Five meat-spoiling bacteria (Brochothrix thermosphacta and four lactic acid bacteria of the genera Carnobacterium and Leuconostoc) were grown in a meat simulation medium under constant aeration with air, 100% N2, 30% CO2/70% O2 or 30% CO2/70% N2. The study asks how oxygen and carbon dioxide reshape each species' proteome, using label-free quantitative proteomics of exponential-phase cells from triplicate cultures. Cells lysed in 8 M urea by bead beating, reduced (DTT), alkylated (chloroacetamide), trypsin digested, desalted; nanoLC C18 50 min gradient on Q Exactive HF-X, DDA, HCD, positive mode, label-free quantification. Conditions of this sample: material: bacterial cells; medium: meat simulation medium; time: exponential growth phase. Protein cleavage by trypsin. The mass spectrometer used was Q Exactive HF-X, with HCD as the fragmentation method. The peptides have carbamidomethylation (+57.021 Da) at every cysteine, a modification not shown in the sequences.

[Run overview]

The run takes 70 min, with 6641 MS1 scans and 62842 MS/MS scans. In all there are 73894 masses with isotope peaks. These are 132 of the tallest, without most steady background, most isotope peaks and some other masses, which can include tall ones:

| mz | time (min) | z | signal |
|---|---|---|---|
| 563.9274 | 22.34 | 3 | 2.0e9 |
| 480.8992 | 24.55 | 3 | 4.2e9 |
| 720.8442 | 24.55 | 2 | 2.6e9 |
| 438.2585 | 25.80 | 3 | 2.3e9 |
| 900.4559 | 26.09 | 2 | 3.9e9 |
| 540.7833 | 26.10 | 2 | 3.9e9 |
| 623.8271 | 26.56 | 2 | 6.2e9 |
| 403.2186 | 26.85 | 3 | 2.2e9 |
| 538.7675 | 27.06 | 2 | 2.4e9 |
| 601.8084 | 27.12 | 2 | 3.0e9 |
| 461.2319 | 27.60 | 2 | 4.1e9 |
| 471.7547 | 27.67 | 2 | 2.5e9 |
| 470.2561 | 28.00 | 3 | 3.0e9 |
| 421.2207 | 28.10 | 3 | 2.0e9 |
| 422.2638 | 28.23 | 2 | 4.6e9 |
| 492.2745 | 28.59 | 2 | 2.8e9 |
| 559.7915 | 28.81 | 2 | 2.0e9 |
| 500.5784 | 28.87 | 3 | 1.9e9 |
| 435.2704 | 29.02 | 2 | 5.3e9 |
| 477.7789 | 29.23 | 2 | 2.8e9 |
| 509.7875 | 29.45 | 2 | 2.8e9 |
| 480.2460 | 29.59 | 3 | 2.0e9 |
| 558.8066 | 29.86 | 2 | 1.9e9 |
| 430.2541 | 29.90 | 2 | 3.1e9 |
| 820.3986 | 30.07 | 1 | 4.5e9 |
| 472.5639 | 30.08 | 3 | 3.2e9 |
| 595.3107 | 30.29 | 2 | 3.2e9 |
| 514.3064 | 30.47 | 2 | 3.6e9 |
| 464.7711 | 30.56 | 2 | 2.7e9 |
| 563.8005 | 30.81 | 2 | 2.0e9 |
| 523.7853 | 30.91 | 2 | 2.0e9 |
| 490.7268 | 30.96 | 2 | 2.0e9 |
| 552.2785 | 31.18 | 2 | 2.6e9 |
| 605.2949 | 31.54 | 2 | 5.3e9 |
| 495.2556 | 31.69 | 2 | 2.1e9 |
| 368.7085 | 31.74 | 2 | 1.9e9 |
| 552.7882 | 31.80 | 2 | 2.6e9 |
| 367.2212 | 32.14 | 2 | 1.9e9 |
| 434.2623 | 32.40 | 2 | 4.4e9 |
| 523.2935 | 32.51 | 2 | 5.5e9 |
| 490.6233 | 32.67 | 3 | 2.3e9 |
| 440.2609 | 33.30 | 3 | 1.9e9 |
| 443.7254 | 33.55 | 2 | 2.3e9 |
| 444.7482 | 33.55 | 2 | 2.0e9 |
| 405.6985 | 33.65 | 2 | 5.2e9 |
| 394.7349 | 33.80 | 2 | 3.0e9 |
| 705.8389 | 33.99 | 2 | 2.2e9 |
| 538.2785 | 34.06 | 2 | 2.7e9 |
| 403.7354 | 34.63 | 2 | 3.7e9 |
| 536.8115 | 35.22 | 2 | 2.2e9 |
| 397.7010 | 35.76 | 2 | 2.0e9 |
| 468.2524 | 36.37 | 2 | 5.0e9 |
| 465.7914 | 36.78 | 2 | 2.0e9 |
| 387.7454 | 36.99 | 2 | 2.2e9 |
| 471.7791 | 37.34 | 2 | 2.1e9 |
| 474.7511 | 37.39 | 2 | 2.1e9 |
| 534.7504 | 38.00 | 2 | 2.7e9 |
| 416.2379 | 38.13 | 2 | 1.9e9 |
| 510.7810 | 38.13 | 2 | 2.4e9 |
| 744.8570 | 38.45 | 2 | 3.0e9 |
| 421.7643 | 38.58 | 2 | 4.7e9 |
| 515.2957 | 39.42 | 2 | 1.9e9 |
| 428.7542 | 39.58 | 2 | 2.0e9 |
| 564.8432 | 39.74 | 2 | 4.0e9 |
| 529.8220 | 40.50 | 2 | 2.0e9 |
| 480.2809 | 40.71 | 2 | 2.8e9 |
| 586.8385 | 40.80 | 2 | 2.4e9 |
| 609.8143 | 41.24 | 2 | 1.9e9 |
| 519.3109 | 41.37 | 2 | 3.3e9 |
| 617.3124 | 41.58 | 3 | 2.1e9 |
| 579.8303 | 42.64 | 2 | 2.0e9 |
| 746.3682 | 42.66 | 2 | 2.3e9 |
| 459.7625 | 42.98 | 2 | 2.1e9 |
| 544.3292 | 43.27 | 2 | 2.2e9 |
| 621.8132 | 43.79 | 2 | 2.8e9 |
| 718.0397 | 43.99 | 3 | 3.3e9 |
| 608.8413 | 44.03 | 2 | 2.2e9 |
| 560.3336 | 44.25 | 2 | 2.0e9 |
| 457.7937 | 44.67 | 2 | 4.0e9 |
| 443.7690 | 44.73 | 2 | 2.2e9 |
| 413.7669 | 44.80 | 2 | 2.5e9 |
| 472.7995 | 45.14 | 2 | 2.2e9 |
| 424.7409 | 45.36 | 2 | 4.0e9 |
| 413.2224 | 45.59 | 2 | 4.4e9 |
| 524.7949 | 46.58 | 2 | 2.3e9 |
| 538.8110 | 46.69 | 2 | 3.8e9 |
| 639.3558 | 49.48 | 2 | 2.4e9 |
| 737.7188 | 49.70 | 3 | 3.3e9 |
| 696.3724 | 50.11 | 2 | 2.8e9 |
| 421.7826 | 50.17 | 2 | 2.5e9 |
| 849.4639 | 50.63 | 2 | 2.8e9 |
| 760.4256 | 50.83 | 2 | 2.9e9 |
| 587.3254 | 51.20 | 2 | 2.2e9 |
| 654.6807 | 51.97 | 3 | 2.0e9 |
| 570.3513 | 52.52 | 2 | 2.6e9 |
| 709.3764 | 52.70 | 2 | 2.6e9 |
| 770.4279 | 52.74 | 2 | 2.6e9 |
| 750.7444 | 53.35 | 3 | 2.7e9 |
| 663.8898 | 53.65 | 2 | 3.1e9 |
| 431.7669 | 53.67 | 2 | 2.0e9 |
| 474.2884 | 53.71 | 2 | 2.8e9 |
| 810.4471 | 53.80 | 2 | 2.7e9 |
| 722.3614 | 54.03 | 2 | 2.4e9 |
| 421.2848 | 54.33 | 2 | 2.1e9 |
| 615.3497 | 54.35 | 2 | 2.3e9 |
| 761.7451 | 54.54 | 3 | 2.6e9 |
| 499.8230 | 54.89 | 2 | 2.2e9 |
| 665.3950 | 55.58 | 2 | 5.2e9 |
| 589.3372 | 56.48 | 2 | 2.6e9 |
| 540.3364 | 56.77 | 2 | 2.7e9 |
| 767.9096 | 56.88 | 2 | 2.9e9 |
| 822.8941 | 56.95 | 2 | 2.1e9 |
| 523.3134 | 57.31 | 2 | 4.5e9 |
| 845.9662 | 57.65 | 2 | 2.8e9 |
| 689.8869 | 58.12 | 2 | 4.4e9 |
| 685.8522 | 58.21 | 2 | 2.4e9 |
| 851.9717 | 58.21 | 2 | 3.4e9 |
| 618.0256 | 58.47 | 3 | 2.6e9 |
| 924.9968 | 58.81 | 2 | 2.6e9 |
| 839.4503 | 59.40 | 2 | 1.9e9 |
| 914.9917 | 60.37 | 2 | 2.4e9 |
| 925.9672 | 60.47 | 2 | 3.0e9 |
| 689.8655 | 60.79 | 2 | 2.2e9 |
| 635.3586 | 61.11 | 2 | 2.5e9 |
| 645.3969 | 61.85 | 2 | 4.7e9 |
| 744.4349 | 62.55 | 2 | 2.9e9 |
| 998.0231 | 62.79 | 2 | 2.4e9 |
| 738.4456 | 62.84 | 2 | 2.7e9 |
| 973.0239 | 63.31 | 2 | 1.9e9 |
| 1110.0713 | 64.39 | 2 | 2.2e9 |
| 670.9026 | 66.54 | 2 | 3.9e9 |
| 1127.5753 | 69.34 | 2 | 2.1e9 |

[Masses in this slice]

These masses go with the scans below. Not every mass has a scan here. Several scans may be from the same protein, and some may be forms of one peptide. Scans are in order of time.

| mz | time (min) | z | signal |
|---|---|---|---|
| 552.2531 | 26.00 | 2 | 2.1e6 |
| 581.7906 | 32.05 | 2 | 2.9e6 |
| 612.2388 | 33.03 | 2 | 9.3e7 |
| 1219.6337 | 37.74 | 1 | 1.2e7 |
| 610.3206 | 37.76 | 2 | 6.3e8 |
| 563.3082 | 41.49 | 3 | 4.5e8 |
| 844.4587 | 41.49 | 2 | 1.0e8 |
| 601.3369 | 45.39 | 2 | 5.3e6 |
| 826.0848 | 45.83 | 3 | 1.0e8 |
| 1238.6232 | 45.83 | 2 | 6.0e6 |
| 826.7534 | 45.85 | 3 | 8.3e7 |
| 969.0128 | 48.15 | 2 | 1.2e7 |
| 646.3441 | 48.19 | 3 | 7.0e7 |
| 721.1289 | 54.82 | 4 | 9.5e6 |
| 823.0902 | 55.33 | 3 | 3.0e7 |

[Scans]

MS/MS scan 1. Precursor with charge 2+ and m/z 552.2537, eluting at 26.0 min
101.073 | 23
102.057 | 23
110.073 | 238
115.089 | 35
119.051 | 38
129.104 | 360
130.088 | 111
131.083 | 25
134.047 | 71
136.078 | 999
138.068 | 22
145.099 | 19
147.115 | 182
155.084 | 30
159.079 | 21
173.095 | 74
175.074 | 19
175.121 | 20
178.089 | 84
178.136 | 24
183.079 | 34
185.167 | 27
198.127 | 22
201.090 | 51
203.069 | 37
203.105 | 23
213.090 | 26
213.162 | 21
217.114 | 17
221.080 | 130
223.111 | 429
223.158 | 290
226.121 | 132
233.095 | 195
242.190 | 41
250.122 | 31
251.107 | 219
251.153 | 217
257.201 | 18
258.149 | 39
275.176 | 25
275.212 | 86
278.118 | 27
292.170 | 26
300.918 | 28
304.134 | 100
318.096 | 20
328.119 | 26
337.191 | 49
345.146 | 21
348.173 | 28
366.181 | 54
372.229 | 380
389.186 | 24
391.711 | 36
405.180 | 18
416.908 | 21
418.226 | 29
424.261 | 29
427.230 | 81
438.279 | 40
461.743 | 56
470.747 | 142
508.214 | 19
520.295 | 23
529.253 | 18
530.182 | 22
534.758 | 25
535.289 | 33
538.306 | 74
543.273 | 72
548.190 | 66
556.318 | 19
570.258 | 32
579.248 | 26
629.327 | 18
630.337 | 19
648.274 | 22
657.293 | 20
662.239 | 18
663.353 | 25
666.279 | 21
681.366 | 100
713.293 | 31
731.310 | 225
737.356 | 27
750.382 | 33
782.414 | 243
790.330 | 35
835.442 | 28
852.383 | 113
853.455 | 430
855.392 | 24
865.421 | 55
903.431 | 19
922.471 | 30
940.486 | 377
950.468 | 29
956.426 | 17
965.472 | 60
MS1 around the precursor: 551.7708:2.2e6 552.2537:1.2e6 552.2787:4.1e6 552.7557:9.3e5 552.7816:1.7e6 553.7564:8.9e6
Annotation: 134.047: y1+, 221.080: y2+, 548.190: y5+, 662.239: y6+, 790.330: y7+, 903.431: y8+, 201.090: b2+, 556.318: b5+, 203.069: y2-H2O+, 318.096: y3-H2O+, 530.182: y5-H2O+, 183.079: b2-H2O+, 424.261: b4-H2O+, 538.306: b5-H2O+, 750.382: b7-H2O+, 865.421: b8-H2O+, 102.057: a1+, 173.095: a2+
Top hit: EALKNPDDSD, high

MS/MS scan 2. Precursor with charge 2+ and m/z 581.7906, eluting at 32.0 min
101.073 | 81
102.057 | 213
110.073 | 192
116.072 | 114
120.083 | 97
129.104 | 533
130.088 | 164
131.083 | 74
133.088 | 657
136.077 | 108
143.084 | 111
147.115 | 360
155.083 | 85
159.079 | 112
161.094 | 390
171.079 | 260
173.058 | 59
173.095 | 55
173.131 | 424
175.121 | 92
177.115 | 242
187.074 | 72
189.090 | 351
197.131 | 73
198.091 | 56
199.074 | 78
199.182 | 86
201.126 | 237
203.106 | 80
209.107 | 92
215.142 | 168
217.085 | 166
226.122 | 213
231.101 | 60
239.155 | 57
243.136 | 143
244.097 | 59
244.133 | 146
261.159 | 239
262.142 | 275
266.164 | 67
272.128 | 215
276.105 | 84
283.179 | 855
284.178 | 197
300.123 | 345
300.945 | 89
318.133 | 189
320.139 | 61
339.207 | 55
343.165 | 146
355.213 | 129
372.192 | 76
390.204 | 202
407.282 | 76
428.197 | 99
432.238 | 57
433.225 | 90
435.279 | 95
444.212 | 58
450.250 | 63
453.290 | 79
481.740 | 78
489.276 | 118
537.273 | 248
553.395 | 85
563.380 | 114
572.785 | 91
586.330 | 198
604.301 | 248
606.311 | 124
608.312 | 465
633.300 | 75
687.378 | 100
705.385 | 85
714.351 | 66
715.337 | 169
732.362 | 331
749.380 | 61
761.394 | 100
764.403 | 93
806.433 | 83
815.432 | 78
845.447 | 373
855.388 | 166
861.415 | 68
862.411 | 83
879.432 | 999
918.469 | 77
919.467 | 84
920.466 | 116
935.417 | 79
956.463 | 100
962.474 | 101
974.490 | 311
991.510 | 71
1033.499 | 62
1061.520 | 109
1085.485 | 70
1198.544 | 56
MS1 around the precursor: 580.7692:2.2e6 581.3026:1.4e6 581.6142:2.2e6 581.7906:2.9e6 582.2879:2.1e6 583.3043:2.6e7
Annotation: 147.115: y1+, 262.142: y2+, 489.276: y4+, 604.301: y5+, 732.362: y6+, 845.447: y7+, 974.490: y8+, 1061.520: y9+, 189.090: b2+, 318.133: b3+, 129.104: y1-H2O+, 130.088: y1-NH3+, 244.133: y2-H2O+, 714.351: y6-H2O+, 715.337: y6-NH3+, 171.079: b2-H2O+, 300.123: b3-H2O+, 161.094: a2+, 572.785: parent-H2O++, 343.165: int. DNI, 101.073: Imm-Q, 102.057: Imm-E
Top hit: TSELQDNIDK, very high

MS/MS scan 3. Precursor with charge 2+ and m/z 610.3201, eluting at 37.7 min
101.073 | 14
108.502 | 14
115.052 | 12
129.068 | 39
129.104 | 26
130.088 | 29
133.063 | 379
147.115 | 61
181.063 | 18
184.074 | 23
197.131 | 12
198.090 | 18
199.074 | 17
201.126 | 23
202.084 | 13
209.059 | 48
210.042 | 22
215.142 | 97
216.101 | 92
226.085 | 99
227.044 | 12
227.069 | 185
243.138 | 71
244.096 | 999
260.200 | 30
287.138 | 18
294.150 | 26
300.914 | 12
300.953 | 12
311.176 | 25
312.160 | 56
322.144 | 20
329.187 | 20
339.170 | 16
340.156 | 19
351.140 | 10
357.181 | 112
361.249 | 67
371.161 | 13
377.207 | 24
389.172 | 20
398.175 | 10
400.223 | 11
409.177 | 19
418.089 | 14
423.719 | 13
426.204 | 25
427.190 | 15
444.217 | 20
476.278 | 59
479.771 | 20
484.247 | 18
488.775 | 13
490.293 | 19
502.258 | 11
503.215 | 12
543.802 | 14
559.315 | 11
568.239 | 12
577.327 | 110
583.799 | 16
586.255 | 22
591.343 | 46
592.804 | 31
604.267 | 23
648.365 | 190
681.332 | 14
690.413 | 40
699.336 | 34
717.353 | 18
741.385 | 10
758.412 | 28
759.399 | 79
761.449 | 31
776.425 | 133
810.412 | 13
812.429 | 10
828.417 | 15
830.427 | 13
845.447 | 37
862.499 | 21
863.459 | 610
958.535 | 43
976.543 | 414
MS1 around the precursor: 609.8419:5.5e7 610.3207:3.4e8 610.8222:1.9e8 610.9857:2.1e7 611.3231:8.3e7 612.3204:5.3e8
Annotation: 147.115: y1+, 260.200: y2+, 361.249: y3+, 476.278: y4+, 577.327: y5+, 648.365: y6+, 776.425: y7+, 863.459: y8+, 976.543: y9+, 488.775: y9++, 244.096: b2+, 357.181: b3+, 444.217: b4+, 129.104: y1-H2O+, 130.088: y1-NH3+, 559.315: y5-H2O+, 758.412: y7-H2O+, 759.399: y7-NH3+, 845.447: y8-H2O+, 423.719: y8-NH3++, 958.535: y9-H2O+, 479.771: y9-H2O++, 543.802: y10-H2O++, 226.085: b2-H2O+, 227.069: b2-NH3+, 339.170: b3-H2O+, 340.156: b3-NH3+, 426.204: b4-H2O+, 427.190: b4-NH3+, 216.101: a2+, 329.187: a3+, 197.131: int. TI-H2O, 201.126: int. LS, 215.142: int. TI, 287.138: int. SQA, 389.172: int. ATDT, 400.223: int. LSQA, 101.073: Imm-Q
Top hit: DQLSQATDTIK, very high
Likely interfering peptide: LENTAVTLTEK [z=2] - 243.138: b2+, 377.207: y3+, 490.293: y4+, 591.343: y5+, 690.413: y6+, 761.449: y7+, 862.499: y8+

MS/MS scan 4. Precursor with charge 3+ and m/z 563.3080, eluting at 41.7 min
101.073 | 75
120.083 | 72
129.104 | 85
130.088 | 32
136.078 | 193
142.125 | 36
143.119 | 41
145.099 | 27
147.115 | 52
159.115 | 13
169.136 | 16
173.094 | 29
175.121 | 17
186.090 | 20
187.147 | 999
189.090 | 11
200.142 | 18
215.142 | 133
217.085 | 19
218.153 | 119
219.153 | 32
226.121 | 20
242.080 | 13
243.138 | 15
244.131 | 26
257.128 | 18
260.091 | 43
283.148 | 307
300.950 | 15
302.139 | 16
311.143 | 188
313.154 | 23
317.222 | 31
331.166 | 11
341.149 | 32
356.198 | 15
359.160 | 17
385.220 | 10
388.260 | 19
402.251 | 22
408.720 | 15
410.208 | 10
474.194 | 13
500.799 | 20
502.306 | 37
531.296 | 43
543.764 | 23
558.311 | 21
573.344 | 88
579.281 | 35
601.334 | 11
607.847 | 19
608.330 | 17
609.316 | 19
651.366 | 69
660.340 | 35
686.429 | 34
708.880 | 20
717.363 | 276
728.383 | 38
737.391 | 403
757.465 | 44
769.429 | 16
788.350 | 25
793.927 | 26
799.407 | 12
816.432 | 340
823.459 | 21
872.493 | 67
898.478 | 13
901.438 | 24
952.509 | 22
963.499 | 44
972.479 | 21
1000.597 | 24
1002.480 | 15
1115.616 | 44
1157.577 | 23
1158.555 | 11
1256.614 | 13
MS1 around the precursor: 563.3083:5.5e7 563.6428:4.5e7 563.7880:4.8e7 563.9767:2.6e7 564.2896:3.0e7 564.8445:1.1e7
Annotation: 147.115: y1+, 218.153: y2+, 317.222: y3+, 159.115: y3++, 388.260: y4+, 502.306: y5+, 573.344: y6+, 686.429: y7+, 757.465: y8+, 872.493: y9+, 1000.597: y10+, 500.799: y10++, 1115.616: y11+, 558.311: y11++, 607.847: y12++, 651.366: y13++, 708.880: y14++, 737.391: y15++, 793.927: y16++, 215.142: b2+, 1002.480: b10+, 129.104: y1-H2O+, 130.088: y1-NH3+, 200.142: y2-H2O+, 728.383: y15-H2O++, 187.147: a2+, 186.090: int. AN, 242.080: int. GDS-H2O, 244.131: int. DK, 257.128: int. ANA, 260.091: int. GDS, 302.139: int. DSV, 356.198: int. ANAV, 359.160: int. DKD
Top hit: TIGDSVDKDAIANAVAK, very high
Likely interfering peptide: YFVGEELNR [z=2] - 175.121: y1+, 311.143: b2+, 402.251: y3+, 531.296: y4+, 660.340: y5+, 717.363: y6+, 816.432: y7+, 963.499: y8+

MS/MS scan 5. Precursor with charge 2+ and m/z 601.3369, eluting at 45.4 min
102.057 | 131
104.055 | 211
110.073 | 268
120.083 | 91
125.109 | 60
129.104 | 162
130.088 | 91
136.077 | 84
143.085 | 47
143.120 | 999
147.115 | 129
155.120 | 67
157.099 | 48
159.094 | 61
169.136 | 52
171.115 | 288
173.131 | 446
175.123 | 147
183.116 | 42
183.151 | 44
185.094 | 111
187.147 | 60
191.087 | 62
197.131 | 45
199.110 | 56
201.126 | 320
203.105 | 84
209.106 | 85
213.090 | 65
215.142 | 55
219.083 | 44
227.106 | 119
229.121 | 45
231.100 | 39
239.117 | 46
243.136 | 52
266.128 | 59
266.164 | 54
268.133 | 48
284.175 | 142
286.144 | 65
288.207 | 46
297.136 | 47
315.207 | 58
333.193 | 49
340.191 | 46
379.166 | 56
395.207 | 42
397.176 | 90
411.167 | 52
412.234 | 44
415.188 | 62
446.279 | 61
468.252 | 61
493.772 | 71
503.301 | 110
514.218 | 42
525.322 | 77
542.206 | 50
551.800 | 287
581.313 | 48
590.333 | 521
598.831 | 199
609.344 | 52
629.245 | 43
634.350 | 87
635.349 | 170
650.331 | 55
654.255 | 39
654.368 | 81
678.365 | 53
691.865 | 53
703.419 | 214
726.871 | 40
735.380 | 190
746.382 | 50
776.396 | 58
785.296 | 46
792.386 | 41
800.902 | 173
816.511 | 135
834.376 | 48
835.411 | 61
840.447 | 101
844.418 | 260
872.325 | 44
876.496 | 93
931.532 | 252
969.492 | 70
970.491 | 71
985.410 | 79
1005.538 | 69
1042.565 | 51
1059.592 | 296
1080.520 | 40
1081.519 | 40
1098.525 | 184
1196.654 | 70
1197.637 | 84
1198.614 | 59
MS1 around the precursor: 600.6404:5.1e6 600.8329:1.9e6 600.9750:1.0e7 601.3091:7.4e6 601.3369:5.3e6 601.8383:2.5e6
Annotation: 147.115: y1+, 635.349: y5+, 876.496: y7+, 1005.538: y8+, 551.800: y9++, 197.131: b2+, 129.104: y1-H2O+, 130.088: y1-NH3+, 746.382: y6-NH3+, 169.136: a2+, 102.057: Imm-E, 136.077: Imm-Y
Top hit: VPELQPDYLK, high

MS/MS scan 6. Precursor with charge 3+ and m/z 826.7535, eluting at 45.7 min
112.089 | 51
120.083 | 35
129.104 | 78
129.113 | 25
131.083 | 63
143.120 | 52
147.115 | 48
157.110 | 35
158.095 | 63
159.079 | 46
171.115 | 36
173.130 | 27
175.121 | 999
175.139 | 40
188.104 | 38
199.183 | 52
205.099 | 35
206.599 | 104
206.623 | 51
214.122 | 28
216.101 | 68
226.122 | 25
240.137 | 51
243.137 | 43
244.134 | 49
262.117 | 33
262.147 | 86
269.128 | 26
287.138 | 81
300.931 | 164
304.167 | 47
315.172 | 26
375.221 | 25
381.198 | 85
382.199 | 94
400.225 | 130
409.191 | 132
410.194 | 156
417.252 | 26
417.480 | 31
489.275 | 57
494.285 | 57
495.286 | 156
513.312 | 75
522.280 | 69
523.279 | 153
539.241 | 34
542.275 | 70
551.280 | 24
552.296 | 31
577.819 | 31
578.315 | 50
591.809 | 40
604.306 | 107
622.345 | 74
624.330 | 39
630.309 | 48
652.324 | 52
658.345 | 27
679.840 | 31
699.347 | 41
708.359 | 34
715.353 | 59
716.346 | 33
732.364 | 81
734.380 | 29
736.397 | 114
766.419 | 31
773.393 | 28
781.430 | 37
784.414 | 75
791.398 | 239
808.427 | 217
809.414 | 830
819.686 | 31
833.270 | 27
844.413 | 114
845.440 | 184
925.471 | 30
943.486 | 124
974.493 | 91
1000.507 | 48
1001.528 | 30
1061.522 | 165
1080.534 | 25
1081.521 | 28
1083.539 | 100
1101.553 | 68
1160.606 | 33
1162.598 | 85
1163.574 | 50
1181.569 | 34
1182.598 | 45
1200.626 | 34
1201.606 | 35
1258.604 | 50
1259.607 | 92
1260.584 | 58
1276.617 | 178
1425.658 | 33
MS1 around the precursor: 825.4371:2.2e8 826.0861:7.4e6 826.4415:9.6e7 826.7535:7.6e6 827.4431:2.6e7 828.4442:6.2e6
Annotation: 147.115: y1+, 262.147: y2+, 375.221: y3+, 489.275: y4+, 604.306: y5+, 732.364: y6+, 845.440: y7+, 974.493: y8+, 1061.522: y9+, 1276.617: y11+, 171.115: b2+, 513.312: b5+, 844.413: b8+, 943.486: b9+, 1000.507: b10+, 1101.553: b11+, 551.280: b11++, 1200.626: b12+, 708.359: b14++, 129.104: y1-H2O+, 244.134: y2-H2O+, 1258.604: y11-H2O+, 1259.607: y11-NH3+, 630.309: y11-NH3++, 679.840: y12-NH3++, 1201.606: y22-NH3++, 925.471: b9-H2O+, 1083.539: b11-H2O+, 542.275: b11-H2O++, 1182.598: b12-H2O+, 591.809: b12-H2O++, 699.347: b14-H2O++, 143.120: a2+, 315.172: int. TVN
Top hit: GIDKVSDEVGTVNTSELQDNIDK selected as M+2, very high

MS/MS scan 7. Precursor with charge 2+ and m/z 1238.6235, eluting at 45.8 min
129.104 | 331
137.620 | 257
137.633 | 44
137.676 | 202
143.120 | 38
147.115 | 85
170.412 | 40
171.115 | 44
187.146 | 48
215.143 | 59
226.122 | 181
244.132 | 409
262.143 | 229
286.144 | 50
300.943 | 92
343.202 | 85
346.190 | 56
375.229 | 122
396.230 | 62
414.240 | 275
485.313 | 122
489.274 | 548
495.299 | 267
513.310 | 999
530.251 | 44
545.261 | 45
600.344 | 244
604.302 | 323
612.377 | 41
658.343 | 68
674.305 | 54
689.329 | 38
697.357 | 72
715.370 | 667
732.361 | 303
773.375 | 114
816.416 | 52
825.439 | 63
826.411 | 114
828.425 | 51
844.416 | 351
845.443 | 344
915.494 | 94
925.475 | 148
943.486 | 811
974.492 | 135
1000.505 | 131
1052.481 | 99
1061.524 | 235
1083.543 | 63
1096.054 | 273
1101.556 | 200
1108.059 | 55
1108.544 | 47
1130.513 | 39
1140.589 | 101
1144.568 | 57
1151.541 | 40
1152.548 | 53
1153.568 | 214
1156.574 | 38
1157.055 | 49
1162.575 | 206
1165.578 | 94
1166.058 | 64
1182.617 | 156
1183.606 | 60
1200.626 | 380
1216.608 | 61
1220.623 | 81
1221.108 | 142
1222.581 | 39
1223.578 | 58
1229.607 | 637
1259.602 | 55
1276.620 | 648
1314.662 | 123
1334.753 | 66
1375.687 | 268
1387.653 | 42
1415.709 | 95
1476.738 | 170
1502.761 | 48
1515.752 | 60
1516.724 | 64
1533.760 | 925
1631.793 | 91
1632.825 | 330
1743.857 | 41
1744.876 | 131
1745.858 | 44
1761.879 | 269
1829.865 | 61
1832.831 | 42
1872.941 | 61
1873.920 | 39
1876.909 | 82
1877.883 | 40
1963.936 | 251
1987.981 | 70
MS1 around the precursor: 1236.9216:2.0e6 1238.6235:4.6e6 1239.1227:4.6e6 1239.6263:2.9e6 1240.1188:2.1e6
Against scan 2, this peptide measures about 1313.67 Da heavier. Shared peaks include scan 2's y1+, y2+, y4+, y5+, y6+, y7+, y8+ and y9+. Moved by the same mass: that scan's b2+ to 1502.761 (b15+ here), b3+ to 1631.793 (b16+ here).
Annotation: 147.115: y1+, 262.143: y2+, 375.229: y3+, 489.274: y4+, 604.302: y5+, 732.361: y6+, 845.443: y7+, 974.492: y8+, 1061.524: y9+, 1162.575: y10+, 1276.620: y11+, 1375.687: y12+, 1476.738: y13+, 1533.760: y14+, 1632.825: y15+, 1761.879: y16+, 1876.909: y17+, 1963.936: y18+, 1096.054: y20++, 1153.568: y21++, 171.115: b2+, 286.144: b3+, 414.240: b4+, 513.310: b5+, 600.344: b6+, 715.370: b7+, 844.416: b8+, 943.486: b9+, 1000.505: b10+, 1101.556: b11+, 1200.626: b12+, 1314.662: b13+, 1415.709: b14+, 1502.761: b15+, 1631.793: b16+, 1744.876: b17+, 1872.941: b18+, 1987.981: b19+, 1108.059: b21++, 1165.578: b22++, 129.104: y1-H2O+, 244.132: y2-H2O+, 828.425: y7-NH3+, 1144.568: y10-H2O+, 1259.602: y11-NH3+, 1515.752: y14-H2O+, 1516.724: y14-NH3+, 1743.857: y16-H2O+, 396.230: b4-H2O+, 495.299: b5-H2O+, 697.357: b7-H2O+, 826.411: b8-H2O+, 925.475: b9-H2O+, 1083.543: b11-H2O+, 1182.617: b12-H2O+, 1183.606: b12-NH3+, 1156.574: b22-H2O++, 1157.055: b22-NH3++, 143.120: a2+, 485.313: a5+, 816.416: a8+, 915.494: a9+, 1229.607: parent-H2O++, 343.202: int. DKV
Top hit: GIDKVSDEVGTVNTSELQDNIDK, very high

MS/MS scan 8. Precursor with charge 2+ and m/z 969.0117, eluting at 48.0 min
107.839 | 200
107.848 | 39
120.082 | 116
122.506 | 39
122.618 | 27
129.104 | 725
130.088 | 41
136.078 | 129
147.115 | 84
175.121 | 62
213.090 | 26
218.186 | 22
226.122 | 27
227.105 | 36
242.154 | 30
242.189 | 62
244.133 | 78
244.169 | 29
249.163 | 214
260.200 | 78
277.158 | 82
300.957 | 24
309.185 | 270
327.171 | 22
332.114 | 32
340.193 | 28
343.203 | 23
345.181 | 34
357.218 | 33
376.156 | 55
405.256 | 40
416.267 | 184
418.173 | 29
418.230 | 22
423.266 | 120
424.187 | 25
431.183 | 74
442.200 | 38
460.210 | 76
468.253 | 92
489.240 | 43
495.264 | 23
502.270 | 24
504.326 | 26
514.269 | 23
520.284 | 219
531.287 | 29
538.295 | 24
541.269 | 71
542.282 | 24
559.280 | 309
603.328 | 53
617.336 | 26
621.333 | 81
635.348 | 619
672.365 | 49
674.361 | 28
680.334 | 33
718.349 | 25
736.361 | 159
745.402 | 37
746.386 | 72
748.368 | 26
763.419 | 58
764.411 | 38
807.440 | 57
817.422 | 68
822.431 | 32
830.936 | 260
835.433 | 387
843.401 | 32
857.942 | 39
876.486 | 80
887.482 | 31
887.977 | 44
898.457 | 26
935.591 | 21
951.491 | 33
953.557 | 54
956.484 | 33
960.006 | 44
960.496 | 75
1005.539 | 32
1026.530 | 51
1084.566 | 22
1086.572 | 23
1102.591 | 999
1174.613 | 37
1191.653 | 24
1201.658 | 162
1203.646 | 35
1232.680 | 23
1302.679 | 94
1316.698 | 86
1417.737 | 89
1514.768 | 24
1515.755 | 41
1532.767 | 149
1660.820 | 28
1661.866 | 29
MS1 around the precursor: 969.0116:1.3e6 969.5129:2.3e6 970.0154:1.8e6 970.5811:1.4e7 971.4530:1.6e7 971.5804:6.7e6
Against scan 5, the neutral mass is about 735.35 Da heavier. Shared peaks include that scan's y1+, y5+, y7+ and y8+.
Annotation: 147.115: y1+, 260.200: y2+, 423.266: y3+, 538.295: y4+, 635.348: y5+, 876.486: y7+, 1005.539: y8+, 1102.591: y9+, 1201.658: y10+, 1316.698: y11+, 1417.737: y12+, 1532.767: y13+, 830.936: y14++, 887.482: y15++, 277.158: b2+, 405.256: b3+, 520.284: b4+, 621.333: b5+, 736.361: b6+, 835.433: b7+, 1174.613: b10+, 1302.679: b11+, 1514.768: b13+, 129.104: y1-H2O+, 130.088: y1-NH3+, 242.189: y2-H2O+, 617.336: y5-H2O+, 745.402: y6-H2O+, 746.386: y6-NH3+, 502.270: b4-H2O+, 718.349: b6-H2O+, 817.422: b7-H2O+, 249.163: a2+, 807.440: a7+, 960.006: parent-H2O++, 960.496: parent-NH3++, 213.090: int. PD, 226.122: int. QP, 227.105: int. PE, 242.154: int. LQ, 244.133: int. KD, 327.171: int. KDT-H2O, 332.114: int. DTD, 340.193: int. PEL, 345.181: int. KDT, 357.218: int. LKD, 376.156: int. PDY, 431.183: int. DTDV, 460.210: int. KDTD, 468.253: int. PELQ, 489.240: int. PDYL, 680.334: int. PELQPD, 136.078: Imm-Y, 887.977: y15++ M+1
Top hit: YLKDTDVPELQPDYLK, very high

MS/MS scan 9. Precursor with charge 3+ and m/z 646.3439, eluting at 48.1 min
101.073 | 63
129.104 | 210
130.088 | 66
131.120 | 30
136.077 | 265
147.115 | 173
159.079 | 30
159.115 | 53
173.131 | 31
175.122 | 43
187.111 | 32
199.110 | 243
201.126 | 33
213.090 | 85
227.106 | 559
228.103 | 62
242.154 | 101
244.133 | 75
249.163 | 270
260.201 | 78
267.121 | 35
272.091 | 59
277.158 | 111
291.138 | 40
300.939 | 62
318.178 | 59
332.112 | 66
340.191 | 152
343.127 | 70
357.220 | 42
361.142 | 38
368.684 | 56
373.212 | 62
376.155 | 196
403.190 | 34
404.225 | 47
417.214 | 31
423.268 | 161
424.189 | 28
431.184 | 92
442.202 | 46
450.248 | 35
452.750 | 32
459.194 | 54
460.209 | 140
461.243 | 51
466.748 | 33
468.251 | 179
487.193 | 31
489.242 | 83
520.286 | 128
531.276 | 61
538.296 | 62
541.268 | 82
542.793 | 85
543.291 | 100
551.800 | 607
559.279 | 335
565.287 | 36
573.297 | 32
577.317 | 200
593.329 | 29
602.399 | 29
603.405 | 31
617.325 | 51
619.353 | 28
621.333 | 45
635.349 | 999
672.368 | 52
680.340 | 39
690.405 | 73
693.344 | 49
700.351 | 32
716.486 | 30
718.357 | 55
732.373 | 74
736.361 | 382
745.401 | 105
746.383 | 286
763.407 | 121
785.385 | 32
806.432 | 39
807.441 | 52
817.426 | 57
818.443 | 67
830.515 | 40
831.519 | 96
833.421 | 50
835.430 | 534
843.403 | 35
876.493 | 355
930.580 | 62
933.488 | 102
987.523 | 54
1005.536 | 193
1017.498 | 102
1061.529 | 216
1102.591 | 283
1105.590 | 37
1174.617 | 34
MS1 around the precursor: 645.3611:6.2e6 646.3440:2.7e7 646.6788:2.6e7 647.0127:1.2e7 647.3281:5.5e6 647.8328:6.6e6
The same neutral mass as scan 8, in a different charge state and at about the same time. Recurring here: scan 8's y1+, y2+, y3+, y4+, y5+, y7+, y8+ and y9+.
Annotation: 147.115: y1+, 260.201: y2+, 423.268: y3+, 538.296: y4+, 635.349: y5+, 318.178: y5++, 763.407: y6+, 876.493: y7+, 1005.536: y8+, 1102.591: y9+, 551.800: y9++, 277.158: b2+, 520.286: b4+, 621.333: b5+, 736.361: b6+, 368.684: b6++, 835.430: b7+, 466.748: b8++, 1061.529: b9+, 1174.617: b10+, 129.104: y1-H2O+, 130.088: y1-NH3+, 745.401: y6-H2O+, 746.383: y6-NH3+, 987.523: y8-H2O+, 542.793: y9-H2O++, 543.291: y9-NH3++, 718.357: b6-H2O+, 817.426: b7-H2O+, 249.163: a2+, 807.441: a7+, 199.110: int. PE-CO, 213.090: int. PD, 227.106: int. PE, 242.154: int. LQ, 244.133: int. KD, 332.112: int. DTD, 340.191: int. PEL, 357.220: int. LKD, 376.155: int. PDY, 431.184: int. DTDV, 460.209: int. KDTD, 468.251: int. PELQ, 489.242: int. PDYL, 101.073: Imm-Q, 136.077: Imm-Y
Top hit: YLKDTDVPELQPDYLK, very high

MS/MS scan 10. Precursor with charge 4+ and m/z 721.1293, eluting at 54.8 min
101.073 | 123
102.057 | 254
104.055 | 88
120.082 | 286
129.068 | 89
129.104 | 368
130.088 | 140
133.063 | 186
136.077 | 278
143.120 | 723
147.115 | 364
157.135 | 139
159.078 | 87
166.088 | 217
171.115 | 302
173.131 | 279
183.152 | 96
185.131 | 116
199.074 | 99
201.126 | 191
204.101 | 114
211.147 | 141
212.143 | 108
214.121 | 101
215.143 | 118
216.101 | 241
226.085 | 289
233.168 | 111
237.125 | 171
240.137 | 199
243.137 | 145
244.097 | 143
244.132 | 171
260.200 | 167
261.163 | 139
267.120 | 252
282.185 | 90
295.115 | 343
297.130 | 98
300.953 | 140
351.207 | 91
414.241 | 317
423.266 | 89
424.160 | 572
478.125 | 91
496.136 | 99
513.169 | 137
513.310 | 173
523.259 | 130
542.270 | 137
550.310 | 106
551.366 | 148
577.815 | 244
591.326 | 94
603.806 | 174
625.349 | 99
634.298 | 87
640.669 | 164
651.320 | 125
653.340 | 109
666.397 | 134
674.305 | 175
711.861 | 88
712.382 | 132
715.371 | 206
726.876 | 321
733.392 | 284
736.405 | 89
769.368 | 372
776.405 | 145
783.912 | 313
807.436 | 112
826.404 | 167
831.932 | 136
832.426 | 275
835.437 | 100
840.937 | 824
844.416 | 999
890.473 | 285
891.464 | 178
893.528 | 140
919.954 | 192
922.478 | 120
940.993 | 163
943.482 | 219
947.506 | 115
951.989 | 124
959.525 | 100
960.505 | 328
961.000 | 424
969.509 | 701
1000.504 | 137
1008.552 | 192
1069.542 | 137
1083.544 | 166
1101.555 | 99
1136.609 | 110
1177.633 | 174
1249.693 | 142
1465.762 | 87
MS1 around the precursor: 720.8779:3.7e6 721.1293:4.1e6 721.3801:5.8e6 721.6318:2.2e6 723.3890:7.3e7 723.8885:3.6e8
Annotation: 147.115: y1+, 260.200: y2+, 423.266: y3+, 551.366: y4+, 666.397: y5+, 893.528: y7+, 1008.552: y8+, 1136.609: y9+, 1249.693: y10+, 625.349: y10++, 1465.762: y12+, 733.392: y12++, 783.912: y13++, 840.937: y14++, 890.473: y15++, 940.993: y16++, 969.509: y17++, 171.115: b2+, 414.241: b4+, 513.310: b5+, 715.371: b7+, 844.416: b8+, 943.482: b9+, 1000.504: b10+, 1101.555: b11+, 129.104: y1-H2O+, 130.088: y1-NH3+, 831.932: y14-H2O++, 832.426: y14-NH3++, 960.505: y17-H2O++, 961.000: y17-NH3++, 826.404: b8-H2O+, 542.270: b11-H2O++, 143.120: a2+, 159.078: int. GT, 173.131: int. TV-CO, 201.126: int. TV, 214.121: int. VN, 215.143: int. EL-CO, 216.101: int. NT, 243.137: int. EL, 244.097: int. QD, 244.132: int. DK, 101.073: Imm-Q, 102.057: Imm-E, 136.077: Imm-Y
Top hit: GIDKVSDEVGTVNTSELQDNIDKYLK selected as M+1, very high

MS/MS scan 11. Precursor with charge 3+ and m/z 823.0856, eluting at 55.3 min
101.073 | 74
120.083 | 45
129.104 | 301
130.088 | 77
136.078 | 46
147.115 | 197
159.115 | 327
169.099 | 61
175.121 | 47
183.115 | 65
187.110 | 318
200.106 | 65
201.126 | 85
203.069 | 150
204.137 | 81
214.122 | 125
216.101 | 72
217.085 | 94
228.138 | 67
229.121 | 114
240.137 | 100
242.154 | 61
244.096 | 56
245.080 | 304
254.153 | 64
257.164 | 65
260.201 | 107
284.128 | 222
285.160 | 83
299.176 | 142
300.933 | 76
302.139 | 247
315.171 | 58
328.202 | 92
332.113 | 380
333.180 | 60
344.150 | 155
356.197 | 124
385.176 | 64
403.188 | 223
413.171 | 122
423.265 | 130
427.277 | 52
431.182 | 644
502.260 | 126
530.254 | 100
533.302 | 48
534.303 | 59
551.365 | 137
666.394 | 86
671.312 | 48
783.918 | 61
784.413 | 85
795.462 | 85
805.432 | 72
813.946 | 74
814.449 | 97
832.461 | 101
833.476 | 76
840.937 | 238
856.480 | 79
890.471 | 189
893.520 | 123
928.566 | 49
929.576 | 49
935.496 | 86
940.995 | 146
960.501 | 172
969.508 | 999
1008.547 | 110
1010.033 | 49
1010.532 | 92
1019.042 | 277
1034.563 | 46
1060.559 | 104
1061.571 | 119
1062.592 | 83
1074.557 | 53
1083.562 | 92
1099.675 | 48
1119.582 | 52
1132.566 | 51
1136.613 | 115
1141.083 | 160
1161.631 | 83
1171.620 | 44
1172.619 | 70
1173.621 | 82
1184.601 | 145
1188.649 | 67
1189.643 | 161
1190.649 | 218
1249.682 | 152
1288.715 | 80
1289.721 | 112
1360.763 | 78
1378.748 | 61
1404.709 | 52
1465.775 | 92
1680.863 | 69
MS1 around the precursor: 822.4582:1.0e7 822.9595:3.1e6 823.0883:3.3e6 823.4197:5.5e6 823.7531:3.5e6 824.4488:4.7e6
Annotation: 147.115: y1+, 260.201: y2+, 423.265: y3+, 551.365: y4+, 666.394: y5+, 893.520: y7+, 1008.547: y8+, 1136.613: y9+, 1249.682: y10+, 1378.748: y11+, 1465.775: y12+, 783.918: y13++, 1680.863: y14+, 840.937: y14++, 890.471: y15++, 940.995: y16++, 969.508: y17++, 1019.042: y18++, 1083.562: y19++, 1141.083: y20++, 1184.601: y21++, 187.110: b2+, 302.139: b3+, 431.182: b4+, 530.254: b5+, 129.104: y1-H2O+, 130.088: y1-NH3+, 1119.582: y9-NH3+, 960.501: y17-H2O++, 1010.033: y18-H2O++, 1010.532: y18-NH3++, 1074.557: y19-H2O++, 1132.566: y20-NH3++, 169.099: b2-H2O+, 284.128: b3-H2O+, 413.171: b4-H2O+, 159.115: a2+, 403.188: a4+, 502.260: a5+, 183.115: int. TV-H2O, 201.126: int. TV, 203.069: int. SD, 214.122: int. VN, 216.101: int. NT, 217.085: int. SE, 228.138: int. NI, 229.121: int. EV, 242.154: int. LQ, 244.096: int. QD, 245.080: int. DE, 315.171: int. TVN, 332.113: int. SDE, 344.150: int. DEV, 101.073: Imm-Q, 136.078: Imm-Y, 784.413: y13++ M+1
Top hit: VSDEVGTVNTSELQDNIDKYLK, high

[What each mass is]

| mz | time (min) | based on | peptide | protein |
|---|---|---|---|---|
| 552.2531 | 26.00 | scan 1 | EALKNPDDSD | CAP-Gly protein (A0AAW9K871) |
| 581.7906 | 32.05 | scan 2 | TSELQDNIDK | CAP-Gly protein (A0AAW9K871) |
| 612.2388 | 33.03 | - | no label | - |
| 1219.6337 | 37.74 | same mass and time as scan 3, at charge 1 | DQLSQATDTIK | CAP-Gly protein (A0AAW9K871) |
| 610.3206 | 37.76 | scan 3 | DQLSQATDTIK | CAP-Gly protein (A0AAW9K871) |
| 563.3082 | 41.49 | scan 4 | TIGDSVDKDAIANAVAK | CAP-Gly protein (A0AAW9K871) |
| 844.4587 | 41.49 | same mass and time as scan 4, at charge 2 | TIGDSVDKDAIANAVAK | CAP-Gly protein (A0AAW9K871) |
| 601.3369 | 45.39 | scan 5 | VPELQPDYLK | CAP-Gly protein (A0AAW9K871) |
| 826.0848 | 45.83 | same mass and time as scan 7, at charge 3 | GIDKVSDEVGTVNTSELQDNIDK | CAP-Gly protein (A0AAW9K871) |
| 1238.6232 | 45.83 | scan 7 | GIDKVSDEVGTVNTSELQDNIDK | CAP-Gly protein (A0AAW9K871) |
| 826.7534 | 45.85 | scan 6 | GIDKVSDEVGTVNTSELQDNIDK selected as M+2 | CAP-Gly protein (A0AAW9K871) |
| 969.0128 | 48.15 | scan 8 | YLKDTDVPELQPDYLK | CAP-Gly protein (A0AAW9K871) |
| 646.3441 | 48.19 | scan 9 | YLKDTDVPELQPDYLK | CAP-Gly protein (A0AAW9K871) |
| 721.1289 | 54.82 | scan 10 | GIDKVSDEVGTVNTSELQDNIDKYLK selected as M+1 | CAP-Gly protein (A0AAW9K871) |
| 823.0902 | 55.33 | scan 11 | VSDEVGTVNTSELQDNIDKYLK | CAP-Gly protein (A0AAW9K871) |

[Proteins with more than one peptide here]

- Scans 1, 2, 3, 4, 5, 6, 7, 8, 9, 10 and 11: 9 peptides of CAP-Gly protein (RAK27_13375, A0AAW9K871). These scans cover residues 153-202, 207-216 and 232-248 of its 349 residues.